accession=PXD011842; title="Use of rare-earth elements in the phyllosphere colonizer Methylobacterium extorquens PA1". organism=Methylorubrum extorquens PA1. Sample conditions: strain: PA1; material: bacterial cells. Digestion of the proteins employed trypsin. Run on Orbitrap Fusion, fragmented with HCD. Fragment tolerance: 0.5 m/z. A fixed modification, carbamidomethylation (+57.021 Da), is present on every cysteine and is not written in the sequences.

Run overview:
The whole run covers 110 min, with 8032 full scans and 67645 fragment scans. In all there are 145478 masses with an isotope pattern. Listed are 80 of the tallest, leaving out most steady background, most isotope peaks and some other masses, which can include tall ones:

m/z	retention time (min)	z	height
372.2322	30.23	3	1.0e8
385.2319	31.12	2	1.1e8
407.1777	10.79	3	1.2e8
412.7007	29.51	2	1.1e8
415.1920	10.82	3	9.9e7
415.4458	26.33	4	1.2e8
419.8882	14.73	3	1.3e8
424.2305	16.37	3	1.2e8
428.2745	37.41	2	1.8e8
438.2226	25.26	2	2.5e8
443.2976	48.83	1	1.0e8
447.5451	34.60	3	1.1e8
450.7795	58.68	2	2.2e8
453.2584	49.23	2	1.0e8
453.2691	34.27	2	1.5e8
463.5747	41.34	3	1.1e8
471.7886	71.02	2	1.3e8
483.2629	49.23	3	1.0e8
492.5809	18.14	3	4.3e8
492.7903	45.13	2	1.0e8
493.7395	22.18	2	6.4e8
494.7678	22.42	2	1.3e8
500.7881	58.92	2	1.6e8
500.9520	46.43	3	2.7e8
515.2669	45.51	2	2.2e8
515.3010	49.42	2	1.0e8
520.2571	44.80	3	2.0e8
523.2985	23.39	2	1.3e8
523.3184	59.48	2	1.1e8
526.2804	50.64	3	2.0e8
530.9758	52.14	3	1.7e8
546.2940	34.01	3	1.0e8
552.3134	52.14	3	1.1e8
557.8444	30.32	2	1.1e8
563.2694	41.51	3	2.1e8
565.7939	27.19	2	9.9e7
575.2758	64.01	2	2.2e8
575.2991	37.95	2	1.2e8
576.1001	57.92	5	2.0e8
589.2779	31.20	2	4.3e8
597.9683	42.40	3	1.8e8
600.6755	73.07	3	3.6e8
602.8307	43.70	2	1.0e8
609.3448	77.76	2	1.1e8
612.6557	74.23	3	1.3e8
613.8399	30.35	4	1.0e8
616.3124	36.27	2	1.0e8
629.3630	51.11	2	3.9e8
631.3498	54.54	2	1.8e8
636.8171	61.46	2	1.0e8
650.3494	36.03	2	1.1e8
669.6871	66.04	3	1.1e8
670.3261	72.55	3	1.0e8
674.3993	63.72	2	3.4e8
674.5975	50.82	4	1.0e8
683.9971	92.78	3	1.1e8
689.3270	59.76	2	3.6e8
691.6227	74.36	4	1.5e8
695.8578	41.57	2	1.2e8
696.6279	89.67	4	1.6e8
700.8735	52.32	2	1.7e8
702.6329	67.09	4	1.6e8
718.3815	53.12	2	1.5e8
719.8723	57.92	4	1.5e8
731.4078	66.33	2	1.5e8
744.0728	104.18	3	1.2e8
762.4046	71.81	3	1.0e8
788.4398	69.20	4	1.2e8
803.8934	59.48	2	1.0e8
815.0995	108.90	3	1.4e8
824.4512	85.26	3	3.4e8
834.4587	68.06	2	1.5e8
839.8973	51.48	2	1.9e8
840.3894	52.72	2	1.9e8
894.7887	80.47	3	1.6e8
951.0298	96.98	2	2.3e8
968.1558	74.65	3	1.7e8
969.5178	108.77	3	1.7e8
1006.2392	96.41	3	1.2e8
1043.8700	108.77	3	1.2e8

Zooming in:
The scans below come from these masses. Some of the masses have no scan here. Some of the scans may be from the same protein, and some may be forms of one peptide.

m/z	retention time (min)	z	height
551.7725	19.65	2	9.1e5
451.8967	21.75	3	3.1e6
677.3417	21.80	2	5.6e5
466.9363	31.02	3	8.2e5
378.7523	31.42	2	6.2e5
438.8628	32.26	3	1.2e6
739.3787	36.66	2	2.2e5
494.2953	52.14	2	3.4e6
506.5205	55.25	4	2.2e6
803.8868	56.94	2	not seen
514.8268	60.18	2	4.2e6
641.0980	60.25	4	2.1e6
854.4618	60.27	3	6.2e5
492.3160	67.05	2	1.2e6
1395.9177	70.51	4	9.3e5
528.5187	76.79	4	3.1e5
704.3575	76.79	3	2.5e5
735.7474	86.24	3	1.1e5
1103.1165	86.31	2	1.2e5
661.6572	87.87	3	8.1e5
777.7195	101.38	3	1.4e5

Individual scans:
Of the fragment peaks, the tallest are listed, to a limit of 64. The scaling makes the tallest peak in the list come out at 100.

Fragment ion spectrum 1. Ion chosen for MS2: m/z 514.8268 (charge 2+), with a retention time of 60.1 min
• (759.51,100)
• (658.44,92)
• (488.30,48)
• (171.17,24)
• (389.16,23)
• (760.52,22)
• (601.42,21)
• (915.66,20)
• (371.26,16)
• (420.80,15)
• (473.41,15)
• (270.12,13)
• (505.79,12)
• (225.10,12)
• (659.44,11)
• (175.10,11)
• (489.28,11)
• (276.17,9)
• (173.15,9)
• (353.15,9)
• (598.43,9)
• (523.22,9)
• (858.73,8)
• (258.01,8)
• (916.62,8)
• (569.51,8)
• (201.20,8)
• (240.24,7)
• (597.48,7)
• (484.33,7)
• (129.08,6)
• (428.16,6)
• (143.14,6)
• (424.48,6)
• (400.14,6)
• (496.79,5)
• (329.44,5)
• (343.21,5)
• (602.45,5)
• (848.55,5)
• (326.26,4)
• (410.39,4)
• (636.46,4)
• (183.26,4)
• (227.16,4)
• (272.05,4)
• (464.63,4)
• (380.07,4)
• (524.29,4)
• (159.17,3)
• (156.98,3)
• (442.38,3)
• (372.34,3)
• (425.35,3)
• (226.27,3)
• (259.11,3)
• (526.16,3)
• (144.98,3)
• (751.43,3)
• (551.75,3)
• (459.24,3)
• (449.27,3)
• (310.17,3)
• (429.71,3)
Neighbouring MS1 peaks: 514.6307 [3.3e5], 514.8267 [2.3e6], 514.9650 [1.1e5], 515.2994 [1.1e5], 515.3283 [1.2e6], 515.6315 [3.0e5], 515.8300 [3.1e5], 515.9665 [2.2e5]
Candidate: LGVTGIVLTR
ID confidence: secure
From: Signal recognition particle protein (ffh, B7KZ54, Methylorubrum extorquens)
Fragment annotation:
m/z 759.51: y7
m/z 658.44: y6
m/z 488.30: y4
m/z 171.17: b2
m/z 389.16: y3
m/z 760.52: y7 iso1
m/z 601.42: y5
m/z 915.66: y9
m/z 371.26: b4
m/z 420.80: y8-18^2+
m/z 270.12: b3
m/z 505.79: prec-18^2+
m/z 659.44: y6 iso1
m/z 175.10: y1
m/z 489.28: y4 iso1
m/z 276.17: y2
m/z 353.15: b4-18
m/z 858.73: y8
m/z 916.62: y9 iso1
m/z 143.14: a2
m/z 343.21: a4
m/z 602.45: y5 iso1

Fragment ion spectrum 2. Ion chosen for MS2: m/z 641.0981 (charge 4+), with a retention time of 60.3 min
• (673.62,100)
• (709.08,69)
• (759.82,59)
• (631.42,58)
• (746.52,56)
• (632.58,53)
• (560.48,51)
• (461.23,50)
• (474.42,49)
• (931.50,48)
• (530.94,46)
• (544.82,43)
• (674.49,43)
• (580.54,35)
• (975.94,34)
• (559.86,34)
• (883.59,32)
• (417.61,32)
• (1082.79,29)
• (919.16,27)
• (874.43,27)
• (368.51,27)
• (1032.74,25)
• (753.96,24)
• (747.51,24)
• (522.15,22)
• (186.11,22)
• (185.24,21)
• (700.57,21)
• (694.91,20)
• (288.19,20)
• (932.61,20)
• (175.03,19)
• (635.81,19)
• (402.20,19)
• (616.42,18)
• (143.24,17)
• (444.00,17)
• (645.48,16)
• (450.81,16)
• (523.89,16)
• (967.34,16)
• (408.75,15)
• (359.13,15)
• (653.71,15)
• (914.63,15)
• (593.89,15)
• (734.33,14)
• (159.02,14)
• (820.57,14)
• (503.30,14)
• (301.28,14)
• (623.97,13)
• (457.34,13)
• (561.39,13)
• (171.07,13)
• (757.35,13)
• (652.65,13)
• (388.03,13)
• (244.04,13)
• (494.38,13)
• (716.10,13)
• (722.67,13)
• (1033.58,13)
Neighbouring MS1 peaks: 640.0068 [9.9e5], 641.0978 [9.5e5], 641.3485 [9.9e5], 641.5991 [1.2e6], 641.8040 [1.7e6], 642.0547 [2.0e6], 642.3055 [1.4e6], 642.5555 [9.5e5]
Candidate: AATKPHEVLLVADALTGQDAVNTAR
ID confidence: secure
From: Signal recognition particle protein (ffh, B7KZ54, Methylorubrum extorquens)
Fragment annotation:
m/z 673.62: b13^2+
m/z 709.08: b14^2+
m/z 631.42: y6
m/z 746.52: y7
m/z 560.48: y5
m/z 461.23: y4
m/z 474.42: b9^2+
m/z 931.50: y9
m/z 530.94: b10^2+
m/z 580.54: b11^2+
m/z 874.43: y8
m/z 368.51: b7^2+
m/z 1032.74: y10 or a10
m/z 747.51: y7 iso1
m/z 932.61: y9 iso1
m/z 175.03: y1
m/z 143.24: b2
m/z 561.39: y5 iso1
m/z 244.04: b3

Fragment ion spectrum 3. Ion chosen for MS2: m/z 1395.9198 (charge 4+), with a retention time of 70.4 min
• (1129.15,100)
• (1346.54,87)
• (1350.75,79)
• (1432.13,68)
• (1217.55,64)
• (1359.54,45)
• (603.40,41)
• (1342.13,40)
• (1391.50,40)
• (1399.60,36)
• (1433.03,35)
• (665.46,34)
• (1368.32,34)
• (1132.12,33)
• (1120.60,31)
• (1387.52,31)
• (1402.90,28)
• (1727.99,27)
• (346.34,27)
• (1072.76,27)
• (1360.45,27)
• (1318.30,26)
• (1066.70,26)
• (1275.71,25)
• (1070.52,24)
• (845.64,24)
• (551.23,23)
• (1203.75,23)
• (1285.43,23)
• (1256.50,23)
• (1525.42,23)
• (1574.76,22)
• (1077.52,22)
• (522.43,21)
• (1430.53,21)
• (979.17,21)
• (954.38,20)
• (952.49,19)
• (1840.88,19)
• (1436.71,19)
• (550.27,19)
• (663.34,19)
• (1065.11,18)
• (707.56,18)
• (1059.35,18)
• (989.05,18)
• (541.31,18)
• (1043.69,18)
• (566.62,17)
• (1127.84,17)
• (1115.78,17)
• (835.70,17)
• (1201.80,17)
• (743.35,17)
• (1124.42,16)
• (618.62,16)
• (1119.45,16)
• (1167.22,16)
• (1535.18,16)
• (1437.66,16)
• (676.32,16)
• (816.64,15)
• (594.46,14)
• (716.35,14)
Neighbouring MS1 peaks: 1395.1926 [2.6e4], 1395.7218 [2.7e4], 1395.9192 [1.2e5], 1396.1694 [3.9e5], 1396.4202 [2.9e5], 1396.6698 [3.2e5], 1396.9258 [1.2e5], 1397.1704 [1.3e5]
Candidate: no confident match

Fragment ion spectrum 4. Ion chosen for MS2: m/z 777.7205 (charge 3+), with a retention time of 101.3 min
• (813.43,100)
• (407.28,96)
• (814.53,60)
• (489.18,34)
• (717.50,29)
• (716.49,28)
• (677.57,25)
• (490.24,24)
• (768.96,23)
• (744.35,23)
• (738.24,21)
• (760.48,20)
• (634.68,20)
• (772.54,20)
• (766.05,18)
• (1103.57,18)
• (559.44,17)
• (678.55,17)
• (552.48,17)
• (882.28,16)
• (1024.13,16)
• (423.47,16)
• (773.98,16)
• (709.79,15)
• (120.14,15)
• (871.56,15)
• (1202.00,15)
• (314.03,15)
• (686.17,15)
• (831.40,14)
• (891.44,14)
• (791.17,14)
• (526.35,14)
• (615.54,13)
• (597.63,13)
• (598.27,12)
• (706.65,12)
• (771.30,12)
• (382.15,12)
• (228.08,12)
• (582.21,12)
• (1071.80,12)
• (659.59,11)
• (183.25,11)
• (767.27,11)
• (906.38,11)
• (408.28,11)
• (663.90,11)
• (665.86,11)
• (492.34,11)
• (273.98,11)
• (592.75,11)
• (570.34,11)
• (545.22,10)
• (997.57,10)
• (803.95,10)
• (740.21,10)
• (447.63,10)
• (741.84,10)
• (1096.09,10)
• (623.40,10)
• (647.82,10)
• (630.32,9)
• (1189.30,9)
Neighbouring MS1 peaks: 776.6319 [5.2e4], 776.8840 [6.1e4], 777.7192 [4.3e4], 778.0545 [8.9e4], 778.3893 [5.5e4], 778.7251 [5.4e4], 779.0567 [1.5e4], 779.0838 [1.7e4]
Candidate: GGIGQALGNMFGLGGGMPGGLPGGMK
ID confidence: probable
From: Signal recognition particle protein (ffh, B7KZ54, Methylorubrum extorquens)
Fragment annotation:
m/z 813.43: y9
m/z 407.28: y9^2+
m/z 814.53: y9 iso1
m/z 489.18: y5
m/z 716.49: y8
m/z 1103.57: b12
m/z 1024.13: y22^2+
m/z 120.14: F immonium
m/z 228.08: b3
m/z 665.86: b15^2+

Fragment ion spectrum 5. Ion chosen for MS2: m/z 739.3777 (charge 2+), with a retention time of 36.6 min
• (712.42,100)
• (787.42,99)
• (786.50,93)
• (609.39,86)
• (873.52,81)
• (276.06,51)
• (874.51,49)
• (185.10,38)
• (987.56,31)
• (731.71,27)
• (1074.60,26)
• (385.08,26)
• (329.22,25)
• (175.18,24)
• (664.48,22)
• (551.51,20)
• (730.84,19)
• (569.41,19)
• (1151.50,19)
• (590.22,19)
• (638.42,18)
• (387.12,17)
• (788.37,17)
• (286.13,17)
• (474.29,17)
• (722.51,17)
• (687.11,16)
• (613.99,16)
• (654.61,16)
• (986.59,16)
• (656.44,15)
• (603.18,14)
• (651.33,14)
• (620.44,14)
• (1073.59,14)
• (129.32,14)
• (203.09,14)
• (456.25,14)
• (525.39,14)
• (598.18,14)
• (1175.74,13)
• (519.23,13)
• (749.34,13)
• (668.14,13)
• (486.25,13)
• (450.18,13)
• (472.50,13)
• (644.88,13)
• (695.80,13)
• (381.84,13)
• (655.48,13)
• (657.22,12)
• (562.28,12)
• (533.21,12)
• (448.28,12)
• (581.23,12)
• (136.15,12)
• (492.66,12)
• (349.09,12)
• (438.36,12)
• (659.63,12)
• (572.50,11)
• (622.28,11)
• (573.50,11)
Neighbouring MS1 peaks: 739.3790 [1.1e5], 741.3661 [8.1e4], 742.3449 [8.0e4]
Candidate: TTTTSLSPVAAGDTR
ID confidence: secure
From: PhnA-like protein (KEC54_01735, A0AAX3WJ07, Methylorubrum extorquens)
Fragment annotation:
m/z 786.50: y8
m/z 873.52: y9
m/z 276.06: a3 or y2
m/z 874.51: y9 iso1
m/z 185.10: b2-18
m/z 175.18: y1 or a2
m/z 590.22: y6
m/z 638.42: y13^2+
m/z 286.13: b3-18
m/z 474.29: b5-18
m/z 986.59: y10
m/z 1073.59: y11
m/z 203.09: b2
m/z 519.23: y5
m/z 448.28: y4

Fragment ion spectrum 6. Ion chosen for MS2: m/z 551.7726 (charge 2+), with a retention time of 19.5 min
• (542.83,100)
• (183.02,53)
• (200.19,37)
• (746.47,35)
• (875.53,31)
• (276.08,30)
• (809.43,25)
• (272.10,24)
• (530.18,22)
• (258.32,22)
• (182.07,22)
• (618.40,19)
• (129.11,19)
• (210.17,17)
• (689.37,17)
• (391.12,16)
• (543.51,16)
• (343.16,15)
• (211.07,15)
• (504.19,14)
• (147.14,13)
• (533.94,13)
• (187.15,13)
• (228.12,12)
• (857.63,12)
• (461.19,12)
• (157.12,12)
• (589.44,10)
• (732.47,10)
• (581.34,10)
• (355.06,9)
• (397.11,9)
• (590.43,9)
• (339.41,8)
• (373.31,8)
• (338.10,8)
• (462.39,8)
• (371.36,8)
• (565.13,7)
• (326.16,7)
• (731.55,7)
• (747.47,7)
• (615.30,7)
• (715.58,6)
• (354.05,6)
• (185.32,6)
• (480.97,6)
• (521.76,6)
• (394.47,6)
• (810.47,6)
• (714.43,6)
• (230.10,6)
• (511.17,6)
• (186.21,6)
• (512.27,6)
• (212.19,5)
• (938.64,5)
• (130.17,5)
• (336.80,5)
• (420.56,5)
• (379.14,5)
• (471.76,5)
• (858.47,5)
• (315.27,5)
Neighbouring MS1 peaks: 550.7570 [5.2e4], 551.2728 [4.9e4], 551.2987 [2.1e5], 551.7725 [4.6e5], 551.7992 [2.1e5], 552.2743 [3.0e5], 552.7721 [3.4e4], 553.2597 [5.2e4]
Candidate: QVEGANLDEK
ID confidence: secure
From: Signal recognition particle protein (ffh, B7KZ54, Methylorubrum extorquens)
Fragment annotation:
m/z 542.83: prec-18^2+
m/z 200.19: a2
m/z 746.47: y7
m/z 875.53: y8
m/z 276.08: y2
m/z 809.43: b8-18
m/z 618.40: y5
m/z 129.11: y1-18
m/z 210.17: b2-18
m/z 689.37: y6
m/z 391.12: y3
m/z 504.19: y4
m/z 147.14: y1
m/z 228.12: b2
m/z 581.34: b6-18
m/z 397.11: b4-17
m/z 373.31: y3-18
m/z 747.47: y7 iso1

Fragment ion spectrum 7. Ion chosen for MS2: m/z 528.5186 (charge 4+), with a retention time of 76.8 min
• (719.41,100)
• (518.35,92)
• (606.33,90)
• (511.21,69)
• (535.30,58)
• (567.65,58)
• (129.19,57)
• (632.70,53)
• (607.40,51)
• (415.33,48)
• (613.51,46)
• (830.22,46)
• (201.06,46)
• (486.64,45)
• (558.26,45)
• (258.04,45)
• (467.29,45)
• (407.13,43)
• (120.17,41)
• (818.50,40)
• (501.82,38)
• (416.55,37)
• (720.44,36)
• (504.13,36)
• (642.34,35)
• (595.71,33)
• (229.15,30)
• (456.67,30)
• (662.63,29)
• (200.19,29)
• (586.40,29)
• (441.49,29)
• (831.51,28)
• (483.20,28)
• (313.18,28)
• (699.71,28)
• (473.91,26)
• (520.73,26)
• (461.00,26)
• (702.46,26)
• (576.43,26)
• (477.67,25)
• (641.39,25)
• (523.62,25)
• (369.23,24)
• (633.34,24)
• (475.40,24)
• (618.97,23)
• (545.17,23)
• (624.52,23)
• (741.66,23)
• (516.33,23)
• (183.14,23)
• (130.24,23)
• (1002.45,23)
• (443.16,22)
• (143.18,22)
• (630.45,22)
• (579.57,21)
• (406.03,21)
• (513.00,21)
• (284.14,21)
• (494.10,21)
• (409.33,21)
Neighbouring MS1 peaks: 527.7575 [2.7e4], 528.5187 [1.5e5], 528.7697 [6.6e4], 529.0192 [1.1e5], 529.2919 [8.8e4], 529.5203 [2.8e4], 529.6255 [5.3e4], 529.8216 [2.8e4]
Candidate: KGKFDLEDLSMQLAQMEK
ID confidence: secure
From: Signal recognition particle protein (ffh, B7KZ54, Methylorubrum extorquens)
Fragment annotation:
m/z 719.41: y6
m/z 606.33: y5
m/z 535.30: y4
m/z 567.65: b10^2+
m/z 129.19: y1-18
m/z 632.70: b11^2+
m/z 467.29: b8^2+
m/z 407.13: y3
m/z 120.17: F immonium
m/z 818.50: b7
m/z 720.44: y6 iso1
m/z 576.43: b5

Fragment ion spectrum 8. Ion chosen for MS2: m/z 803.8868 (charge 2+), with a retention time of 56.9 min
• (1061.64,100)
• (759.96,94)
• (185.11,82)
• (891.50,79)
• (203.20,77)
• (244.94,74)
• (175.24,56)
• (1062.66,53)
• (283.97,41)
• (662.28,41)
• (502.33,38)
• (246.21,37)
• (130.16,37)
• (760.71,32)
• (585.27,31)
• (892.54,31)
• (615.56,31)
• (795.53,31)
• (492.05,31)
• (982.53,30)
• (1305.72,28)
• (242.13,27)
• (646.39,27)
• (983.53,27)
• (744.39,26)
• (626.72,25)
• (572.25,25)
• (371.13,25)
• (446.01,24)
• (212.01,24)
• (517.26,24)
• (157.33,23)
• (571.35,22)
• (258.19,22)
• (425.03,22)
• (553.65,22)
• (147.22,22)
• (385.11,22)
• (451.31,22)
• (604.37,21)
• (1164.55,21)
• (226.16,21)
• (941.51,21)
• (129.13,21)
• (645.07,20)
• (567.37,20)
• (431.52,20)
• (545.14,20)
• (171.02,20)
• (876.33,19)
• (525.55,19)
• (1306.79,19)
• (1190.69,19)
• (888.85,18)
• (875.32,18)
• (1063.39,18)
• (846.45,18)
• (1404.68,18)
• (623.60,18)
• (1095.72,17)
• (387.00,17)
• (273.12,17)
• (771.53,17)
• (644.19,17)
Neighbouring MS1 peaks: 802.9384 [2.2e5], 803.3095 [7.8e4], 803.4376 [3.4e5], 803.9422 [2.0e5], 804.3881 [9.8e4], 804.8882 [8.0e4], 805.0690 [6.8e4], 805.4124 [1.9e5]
Candidate: TTVDEGLMNEAAEVK
ID confidence: secure
From: Signal recognition particle protein (ffh, B7KZ54, Methylorubrum extorquens)
Fragment annotation:
m/z 1061.64: y10
m/z 185.11: b2-18
m/z 891.50: y8
m/z 203.20: b2
m/z 175.24: a2
m/z 1062.66: y10 iso1
m/z 246.21: y2
m/z 130.16: y1-17
m/z 585.27: b6-18
m/z 892.54: y8 iso1
m/z 1305.72: y12
m/z 646.39: y6
m/z 517.26: y5
m/z 147.22: y1
m/z 129.13: y1-18
m/z 1306.79: y12 iso1
m/z 1190.69: y11
m/z 1404.68: y13

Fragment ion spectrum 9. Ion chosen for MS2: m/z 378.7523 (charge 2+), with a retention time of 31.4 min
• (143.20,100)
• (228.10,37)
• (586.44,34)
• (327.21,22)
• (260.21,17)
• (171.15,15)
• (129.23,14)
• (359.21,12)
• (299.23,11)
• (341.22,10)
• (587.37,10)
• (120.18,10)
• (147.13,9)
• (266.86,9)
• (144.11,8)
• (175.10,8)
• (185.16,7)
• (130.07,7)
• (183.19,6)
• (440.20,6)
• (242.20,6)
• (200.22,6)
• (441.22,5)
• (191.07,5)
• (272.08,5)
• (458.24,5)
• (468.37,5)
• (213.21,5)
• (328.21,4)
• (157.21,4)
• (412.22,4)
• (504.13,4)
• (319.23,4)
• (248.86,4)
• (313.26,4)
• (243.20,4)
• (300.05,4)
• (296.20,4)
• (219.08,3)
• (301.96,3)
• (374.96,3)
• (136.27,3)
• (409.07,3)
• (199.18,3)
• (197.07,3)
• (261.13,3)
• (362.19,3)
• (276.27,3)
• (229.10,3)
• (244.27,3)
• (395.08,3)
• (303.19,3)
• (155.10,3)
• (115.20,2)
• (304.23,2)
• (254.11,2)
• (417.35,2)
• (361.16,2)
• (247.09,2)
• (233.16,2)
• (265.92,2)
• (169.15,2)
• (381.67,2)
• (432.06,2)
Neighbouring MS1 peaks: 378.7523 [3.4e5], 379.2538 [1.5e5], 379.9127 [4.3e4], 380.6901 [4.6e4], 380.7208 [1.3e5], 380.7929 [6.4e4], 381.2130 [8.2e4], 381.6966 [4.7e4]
Candidate: AVGAVVLK
ID confidence: secure
From: Signal recognition particle protein (ffh, B7KZ54, Methylorubrum extorquens)
Fragment annotation:
m/z 143.20: a2
m/z 228.10: b3
m/z 586.44: y6
m/z 260.21: y2
m/z 171.15: b2
m/z 359.21: y3
m/z 299.23: b4
m/z 341.22: y3-18
m/z 587.37: y6 iso1
m/z 147.13: y1
m/z 242.20: y2-18
m/z 200.22: a3

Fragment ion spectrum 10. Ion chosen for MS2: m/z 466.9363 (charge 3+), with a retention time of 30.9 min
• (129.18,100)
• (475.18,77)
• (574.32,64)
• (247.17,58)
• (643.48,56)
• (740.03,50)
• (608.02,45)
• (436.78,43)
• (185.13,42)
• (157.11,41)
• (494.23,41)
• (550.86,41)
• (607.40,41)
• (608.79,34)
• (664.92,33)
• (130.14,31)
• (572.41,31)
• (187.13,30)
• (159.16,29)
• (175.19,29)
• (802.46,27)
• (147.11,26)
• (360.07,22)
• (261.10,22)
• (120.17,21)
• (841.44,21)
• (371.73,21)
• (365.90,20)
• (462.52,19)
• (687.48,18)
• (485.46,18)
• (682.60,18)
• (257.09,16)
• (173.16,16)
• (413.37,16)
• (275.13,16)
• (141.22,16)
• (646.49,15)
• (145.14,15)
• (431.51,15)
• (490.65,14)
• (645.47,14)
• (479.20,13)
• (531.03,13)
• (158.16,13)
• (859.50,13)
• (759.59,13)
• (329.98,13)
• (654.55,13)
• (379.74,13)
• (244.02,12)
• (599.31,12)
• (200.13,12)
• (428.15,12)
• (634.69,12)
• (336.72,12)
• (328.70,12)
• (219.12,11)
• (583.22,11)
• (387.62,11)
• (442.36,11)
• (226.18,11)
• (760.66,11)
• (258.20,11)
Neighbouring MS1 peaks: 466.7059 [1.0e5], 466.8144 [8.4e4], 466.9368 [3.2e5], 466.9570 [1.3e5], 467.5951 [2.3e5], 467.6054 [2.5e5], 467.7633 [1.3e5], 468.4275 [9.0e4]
Candidate: IAAGAGVKVEEINK
ID confidence: secure
From: Signal recognition particle protein (ffh, B7KZ54, Methylorubrum extorquens)
Fragment annotation:
m/z 129.18: y1-18
m/z 643.48: y13^2+
m/z 608.02: y12^2+
m/z 185.13: b2
m/z 157.11: a2
m/z 572.41: y11^2+
m/z 147.11: y1
m/z 261.10: y2
m/z 859.50: y7

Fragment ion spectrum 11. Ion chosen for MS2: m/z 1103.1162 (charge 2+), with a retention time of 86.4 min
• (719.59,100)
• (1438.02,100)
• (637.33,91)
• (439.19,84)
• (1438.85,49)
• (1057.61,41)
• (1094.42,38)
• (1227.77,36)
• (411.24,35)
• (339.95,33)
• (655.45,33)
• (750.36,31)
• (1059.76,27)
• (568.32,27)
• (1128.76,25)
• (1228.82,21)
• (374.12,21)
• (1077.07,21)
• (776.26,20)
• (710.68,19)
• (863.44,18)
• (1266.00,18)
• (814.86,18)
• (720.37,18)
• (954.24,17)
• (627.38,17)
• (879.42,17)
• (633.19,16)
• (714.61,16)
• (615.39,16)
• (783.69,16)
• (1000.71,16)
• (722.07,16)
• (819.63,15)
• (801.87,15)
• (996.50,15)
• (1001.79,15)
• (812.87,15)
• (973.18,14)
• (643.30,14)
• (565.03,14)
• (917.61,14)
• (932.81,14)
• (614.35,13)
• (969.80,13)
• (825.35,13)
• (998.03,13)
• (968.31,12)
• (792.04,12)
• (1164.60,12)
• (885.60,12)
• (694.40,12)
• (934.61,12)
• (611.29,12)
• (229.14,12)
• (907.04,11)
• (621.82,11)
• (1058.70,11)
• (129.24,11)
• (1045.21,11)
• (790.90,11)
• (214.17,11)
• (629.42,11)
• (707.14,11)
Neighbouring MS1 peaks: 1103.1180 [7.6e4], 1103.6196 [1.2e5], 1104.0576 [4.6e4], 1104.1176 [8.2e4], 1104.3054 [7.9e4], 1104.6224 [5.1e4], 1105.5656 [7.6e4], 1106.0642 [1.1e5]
Candidate: [Gln->pyro-Glu]-QVEVESLPIVAGQSAVQIAKR
ID confidence: secure
From: Signal recognition particle protein (ffh, B7KZ54, Methylorubrum extorquens)
Fragment annotation:
m/z 719.59: y14^2+
m/z 1438.02: y14
m/z 637.33: b6-18
m/z 439.19: b4
m/z 1438.85: y14 iso1
m/z 1057.61: y10
m/z 1094.42: prec-18^2+
m/z 1227.77: y12
m/z 411.24: a4
m/z 339.95: b3
m/z 655.45: b6
m/z 750.36: b7-18
m/z 1059.76: b10-18
m/z 568.32: b5
m/z 1128.76: y11
m/z 1228.82: y12 iso1
m/z 374.12: y3
m/z 776.26: y15^2+
m/z 627.38: a6
m/z 714.61: y6
m/z 615.39: y5
m/z 1000.71: y9
m/z 819.63: y16^2+
m/z 565.03: y11^2+
m/z 614.35: y12^2+
m/z 998.03: y19^2+
m/z 1058.70: y10 iso1

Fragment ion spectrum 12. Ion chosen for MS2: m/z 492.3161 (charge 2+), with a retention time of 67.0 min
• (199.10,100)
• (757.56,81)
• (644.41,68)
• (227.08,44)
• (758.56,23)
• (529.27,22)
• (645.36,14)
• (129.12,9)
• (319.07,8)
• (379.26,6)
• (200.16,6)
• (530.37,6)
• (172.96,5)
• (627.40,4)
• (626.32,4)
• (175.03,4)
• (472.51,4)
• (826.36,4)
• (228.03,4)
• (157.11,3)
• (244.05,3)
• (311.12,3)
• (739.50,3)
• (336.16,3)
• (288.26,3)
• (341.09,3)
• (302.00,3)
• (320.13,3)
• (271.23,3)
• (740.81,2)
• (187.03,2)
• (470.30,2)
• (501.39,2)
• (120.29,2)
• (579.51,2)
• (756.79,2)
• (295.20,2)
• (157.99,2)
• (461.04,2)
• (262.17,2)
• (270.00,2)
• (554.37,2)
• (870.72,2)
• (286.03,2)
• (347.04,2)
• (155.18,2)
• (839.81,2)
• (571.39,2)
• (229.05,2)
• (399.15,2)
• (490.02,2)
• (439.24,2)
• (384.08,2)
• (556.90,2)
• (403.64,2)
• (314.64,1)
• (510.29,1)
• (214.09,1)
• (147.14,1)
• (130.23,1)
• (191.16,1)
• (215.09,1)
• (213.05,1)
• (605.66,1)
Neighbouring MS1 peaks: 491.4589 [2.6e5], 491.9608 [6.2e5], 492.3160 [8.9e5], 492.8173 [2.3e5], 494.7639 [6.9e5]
Candidate: not identified

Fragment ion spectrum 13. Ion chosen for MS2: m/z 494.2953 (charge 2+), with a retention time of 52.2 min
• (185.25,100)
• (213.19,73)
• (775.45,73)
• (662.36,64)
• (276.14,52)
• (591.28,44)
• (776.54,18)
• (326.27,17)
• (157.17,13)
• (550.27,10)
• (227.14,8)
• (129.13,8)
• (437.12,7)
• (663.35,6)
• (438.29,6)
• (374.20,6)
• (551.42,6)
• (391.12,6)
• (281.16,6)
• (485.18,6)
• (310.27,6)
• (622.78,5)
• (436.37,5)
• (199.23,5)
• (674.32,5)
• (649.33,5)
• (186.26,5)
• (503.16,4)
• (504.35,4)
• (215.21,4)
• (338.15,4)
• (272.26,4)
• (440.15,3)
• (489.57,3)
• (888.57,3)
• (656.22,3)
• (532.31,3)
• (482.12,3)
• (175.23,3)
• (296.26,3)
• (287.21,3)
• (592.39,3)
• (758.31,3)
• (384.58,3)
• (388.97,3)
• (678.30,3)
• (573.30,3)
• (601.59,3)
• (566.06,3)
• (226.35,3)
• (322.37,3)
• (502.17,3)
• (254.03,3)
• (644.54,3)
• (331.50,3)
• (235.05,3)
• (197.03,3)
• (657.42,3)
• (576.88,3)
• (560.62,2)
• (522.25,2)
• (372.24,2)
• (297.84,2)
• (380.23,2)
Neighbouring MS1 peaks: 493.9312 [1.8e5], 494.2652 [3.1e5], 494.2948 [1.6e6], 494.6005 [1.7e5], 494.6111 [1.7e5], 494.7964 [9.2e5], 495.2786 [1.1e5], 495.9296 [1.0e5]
Candidate: VLLASLDTR
ID confidence: secure
From: Signal recognition particle protein (ffh, B7KZ54, Methylorubrum extorquens)
Fragment annotation:
m/z 185.25: a2
m/z 213.19: b2
m/z 775.45: y7
m/z 662.36: y6
m/z 276.14: y2
m/z 591.28: y5
m/z 776.54: y7 iso1
m/z 326.27: b3
m/z 157.17: y1-18
m/z 663.35: y6 iso1
m/z 374.20: y3-17
m/z 391.12: y3
m/z 888.57: y8
m/z 175.23: y1
m/z 592.39: y5 iso1
m/z 573.30: y5-18

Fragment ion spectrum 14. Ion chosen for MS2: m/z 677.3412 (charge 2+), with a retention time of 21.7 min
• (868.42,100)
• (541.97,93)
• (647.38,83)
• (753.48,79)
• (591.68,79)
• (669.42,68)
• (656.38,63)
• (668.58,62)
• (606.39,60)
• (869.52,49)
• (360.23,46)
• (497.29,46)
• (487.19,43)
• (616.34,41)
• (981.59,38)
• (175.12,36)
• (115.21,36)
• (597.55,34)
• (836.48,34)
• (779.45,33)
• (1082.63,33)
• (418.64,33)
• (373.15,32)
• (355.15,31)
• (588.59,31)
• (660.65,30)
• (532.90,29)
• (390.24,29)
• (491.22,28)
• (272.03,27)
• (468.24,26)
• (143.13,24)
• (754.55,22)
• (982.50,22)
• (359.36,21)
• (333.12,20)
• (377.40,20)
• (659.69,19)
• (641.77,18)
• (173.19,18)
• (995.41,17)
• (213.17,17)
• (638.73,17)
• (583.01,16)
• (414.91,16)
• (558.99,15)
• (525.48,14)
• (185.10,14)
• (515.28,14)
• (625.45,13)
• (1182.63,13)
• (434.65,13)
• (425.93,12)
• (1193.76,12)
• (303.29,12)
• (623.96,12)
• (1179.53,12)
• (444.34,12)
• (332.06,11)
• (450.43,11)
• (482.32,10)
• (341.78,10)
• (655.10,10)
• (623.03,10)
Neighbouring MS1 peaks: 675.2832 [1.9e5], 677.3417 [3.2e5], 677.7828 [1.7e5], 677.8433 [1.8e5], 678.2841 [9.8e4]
Candidate: AAETIDHEQALR
ID confidence: secure
From: Signal recognition particle protein (ffh, B7KZ54, Methylorubrum extorquens)
Fragment annotation:
m/z 868.42: y7
m/z 541.97: y9^2+
m/z 753.48: y6
m/z 668.58: prec-18^2+
m/z 606.39: y10^2+
m/z 869.52: y7 iso1
m/z 487.19: y4
m/z 616.34: y5
m/z 981.59: y8
m/z 175.12: y1
m/z 115.21: a2
m/z 1082.63: y9
m/z 373.15: b4
m/z 355.15: b4-18
m/z 532.90: y9-18^2+
m/z 491.22: y8^2+
m/z 272.03: b3
m/z 468.24: b5-18
m/z 143.13: b2
m/z 754.55: y6 iso1
m/z 982.50: y8 iso1
m/z 359.36: y3
m/z 377.40: y6^2+
m/z 641.77: y11^2+
m/z 995.41: b9
m/z 434.65: y7^2+ or b8^2+
m/z 1179.53: b11

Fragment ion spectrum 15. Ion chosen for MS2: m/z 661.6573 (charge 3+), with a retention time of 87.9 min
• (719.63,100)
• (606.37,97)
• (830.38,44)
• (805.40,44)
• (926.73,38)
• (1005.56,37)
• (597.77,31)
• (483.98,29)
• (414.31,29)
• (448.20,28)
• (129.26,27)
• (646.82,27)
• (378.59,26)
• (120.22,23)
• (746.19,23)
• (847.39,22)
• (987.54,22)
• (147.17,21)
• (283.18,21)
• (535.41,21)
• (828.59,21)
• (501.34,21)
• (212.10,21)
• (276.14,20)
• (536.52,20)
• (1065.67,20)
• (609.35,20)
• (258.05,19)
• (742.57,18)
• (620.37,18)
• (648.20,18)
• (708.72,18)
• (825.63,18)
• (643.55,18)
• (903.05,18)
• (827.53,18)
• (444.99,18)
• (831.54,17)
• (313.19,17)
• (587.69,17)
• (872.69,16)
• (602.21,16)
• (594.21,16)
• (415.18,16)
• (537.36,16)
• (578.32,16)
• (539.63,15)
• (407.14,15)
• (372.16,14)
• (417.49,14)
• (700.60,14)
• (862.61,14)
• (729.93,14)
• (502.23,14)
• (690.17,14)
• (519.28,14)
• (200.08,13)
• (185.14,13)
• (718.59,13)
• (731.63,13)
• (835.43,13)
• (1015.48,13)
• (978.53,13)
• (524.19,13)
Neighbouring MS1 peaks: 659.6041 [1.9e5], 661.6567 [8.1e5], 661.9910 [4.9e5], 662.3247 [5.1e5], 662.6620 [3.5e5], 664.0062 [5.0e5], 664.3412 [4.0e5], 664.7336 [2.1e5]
Against scan 7, this peptide measures about 128.10 Da lighter. Shared peaks include scan 7's y3, y4, y5 and y6. Shifted by that mass: scan 7's b5 to 448.20 (b4 here).
Candidate: GKFDLEDLSMQLAQMEK
ID confidence: secure
From: Signal recognition particle protein (ffh, B7KZ54, Methylorubrum extorquens)
Fragment annotation:
m/z 719.63: y6
m/z 606.37: y5
m/z 830.38: y7-17
m/z 805.40: b7
m/z 1005.56: b9
m/z 448.20: b4
m/z 120.22: F immonium
m/z 847.39: y7
m/z 147.17: y1
m/z 535.41: y4
m/z 276.14: y2
m/z 1065.67: y9
m/z 831.54: y7-17 iso1
m/z 407.14: y3
m/z 978.53: y8

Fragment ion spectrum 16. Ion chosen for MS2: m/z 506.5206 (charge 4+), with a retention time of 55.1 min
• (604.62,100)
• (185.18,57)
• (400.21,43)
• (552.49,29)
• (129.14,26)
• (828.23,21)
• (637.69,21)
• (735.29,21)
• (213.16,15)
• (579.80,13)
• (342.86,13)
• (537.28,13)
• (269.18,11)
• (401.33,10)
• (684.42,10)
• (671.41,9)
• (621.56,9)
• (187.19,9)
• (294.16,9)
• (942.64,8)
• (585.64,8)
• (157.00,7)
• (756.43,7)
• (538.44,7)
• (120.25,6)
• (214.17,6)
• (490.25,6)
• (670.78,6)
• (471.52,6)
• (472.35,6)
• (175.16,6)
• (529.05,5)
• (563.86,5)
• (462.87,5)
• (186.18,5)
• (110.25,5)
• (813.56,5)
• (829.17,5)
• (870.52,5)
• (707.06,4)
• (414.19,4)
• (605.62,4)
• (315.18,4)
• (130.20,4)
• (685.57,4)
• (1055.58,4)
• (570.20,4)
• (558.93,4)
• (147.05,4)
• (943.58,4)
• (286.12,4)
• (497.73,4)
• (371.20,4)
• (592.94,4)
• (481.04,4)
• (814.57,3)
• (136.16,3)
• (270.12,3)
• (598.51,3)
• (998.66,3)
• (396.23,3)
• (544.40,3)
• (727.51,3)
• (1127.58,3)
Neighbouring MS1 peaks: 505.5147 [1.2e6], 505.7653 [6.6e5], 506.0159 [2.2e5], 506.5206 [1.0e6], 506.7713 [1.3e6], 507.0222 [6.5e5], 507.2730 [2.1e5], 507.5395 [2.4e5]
Candidate: LVGVGEKVDALEEFHPQR
ID confidence: secure
From: Signal recognition particle protein (ffh, B7KZ54, Methylorubrum extorquens)
Fragment annotation:
m/z 604.62: y16^3+
m/z 185.18: a2
m/z 400.21: y3
m/z 552.49: y14^3+
m/z 828.23: y14^2+
m/z 637.69: y17^3+
m/z 213.16: b2
m/z 342.86: y5^2+
m/z 537.28: y4
m/z 269.18: y4^2+
m/z 401.33: y3 iso1
m/z 684.42: y5
m/z 621.56: y10^2+
m/z 175.16: y1
m/z 563.86: y9^2+
m/z 685.57: y5 iso1
m/z 1055.58: y8
m/z 286.12: y2-17

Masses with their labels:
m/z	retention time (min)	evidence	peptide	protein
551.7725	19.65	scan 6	QVEGANLDEK	ffh
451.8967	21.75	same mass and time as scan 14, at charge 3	AAETIDHEQALR	ffh
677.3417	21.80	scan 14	AAETIDHEQALR	ffh
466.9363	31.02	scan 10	IAAGAGVKVEEINK	ffh
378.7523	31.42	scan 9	AVGAVVLK	ffh
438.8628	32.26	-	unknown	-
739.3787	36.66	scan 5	TTTTSLSPVAAGDTR	PhnA-like protein (A0AAX3WJ07)
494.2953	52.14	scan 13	VLLASLDTR	ffh
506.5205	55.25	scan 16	LVGVGEKVDALEEFHPQR	ffh
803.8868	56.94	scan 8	TTVDEGLMNEAAEVK	ffh
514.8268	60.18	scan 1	LGVTGIVLTR	ffh
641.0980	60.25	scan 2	AATKPHEVLLVADALTGQDAVNTAR	ffh
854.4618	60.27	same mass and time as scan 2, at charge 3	AATKPHEVLLVADALTGQDAVNTAR	ffh
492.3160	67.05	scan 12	unknown	-
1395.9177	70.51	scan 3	unknown	-
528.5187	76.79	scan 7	KGKFDLEDLSMQLAQMEK	ffh
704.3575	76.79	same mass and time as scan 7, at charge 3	KGKFDLEDLSMQLAQMEK	ffh
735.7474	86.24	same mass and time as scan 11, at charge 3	[Gln->pyro-Glu]-QVEVESLPIVAGQSAVQIAKR	ffh
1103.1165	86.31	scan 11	[Gln->pyro-Glu]-QVEVESLPIVAGQSAVQIAKR	ffh
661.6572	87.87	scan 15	GKFDLEDLSMQLAQMEK	ffh
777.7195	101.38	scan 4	GGIGQALGNMFGLGGGMPGGLPGGMK	ffh

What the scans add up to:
- Scans 1, 2, 4, 6, 7, 8, 9, 10, 11, 13, 14, 15 and 16: 13 peptides of Signal recognition particle protein (ffh, B7KZ54, Methylorubrum extorquens). These scans cover residues 59-66, 132-140, 154-174, 195-234, 240-249, 272-289, 307-318, 325-342, 362-371, 402-415 and 436-461 of its 520 residues.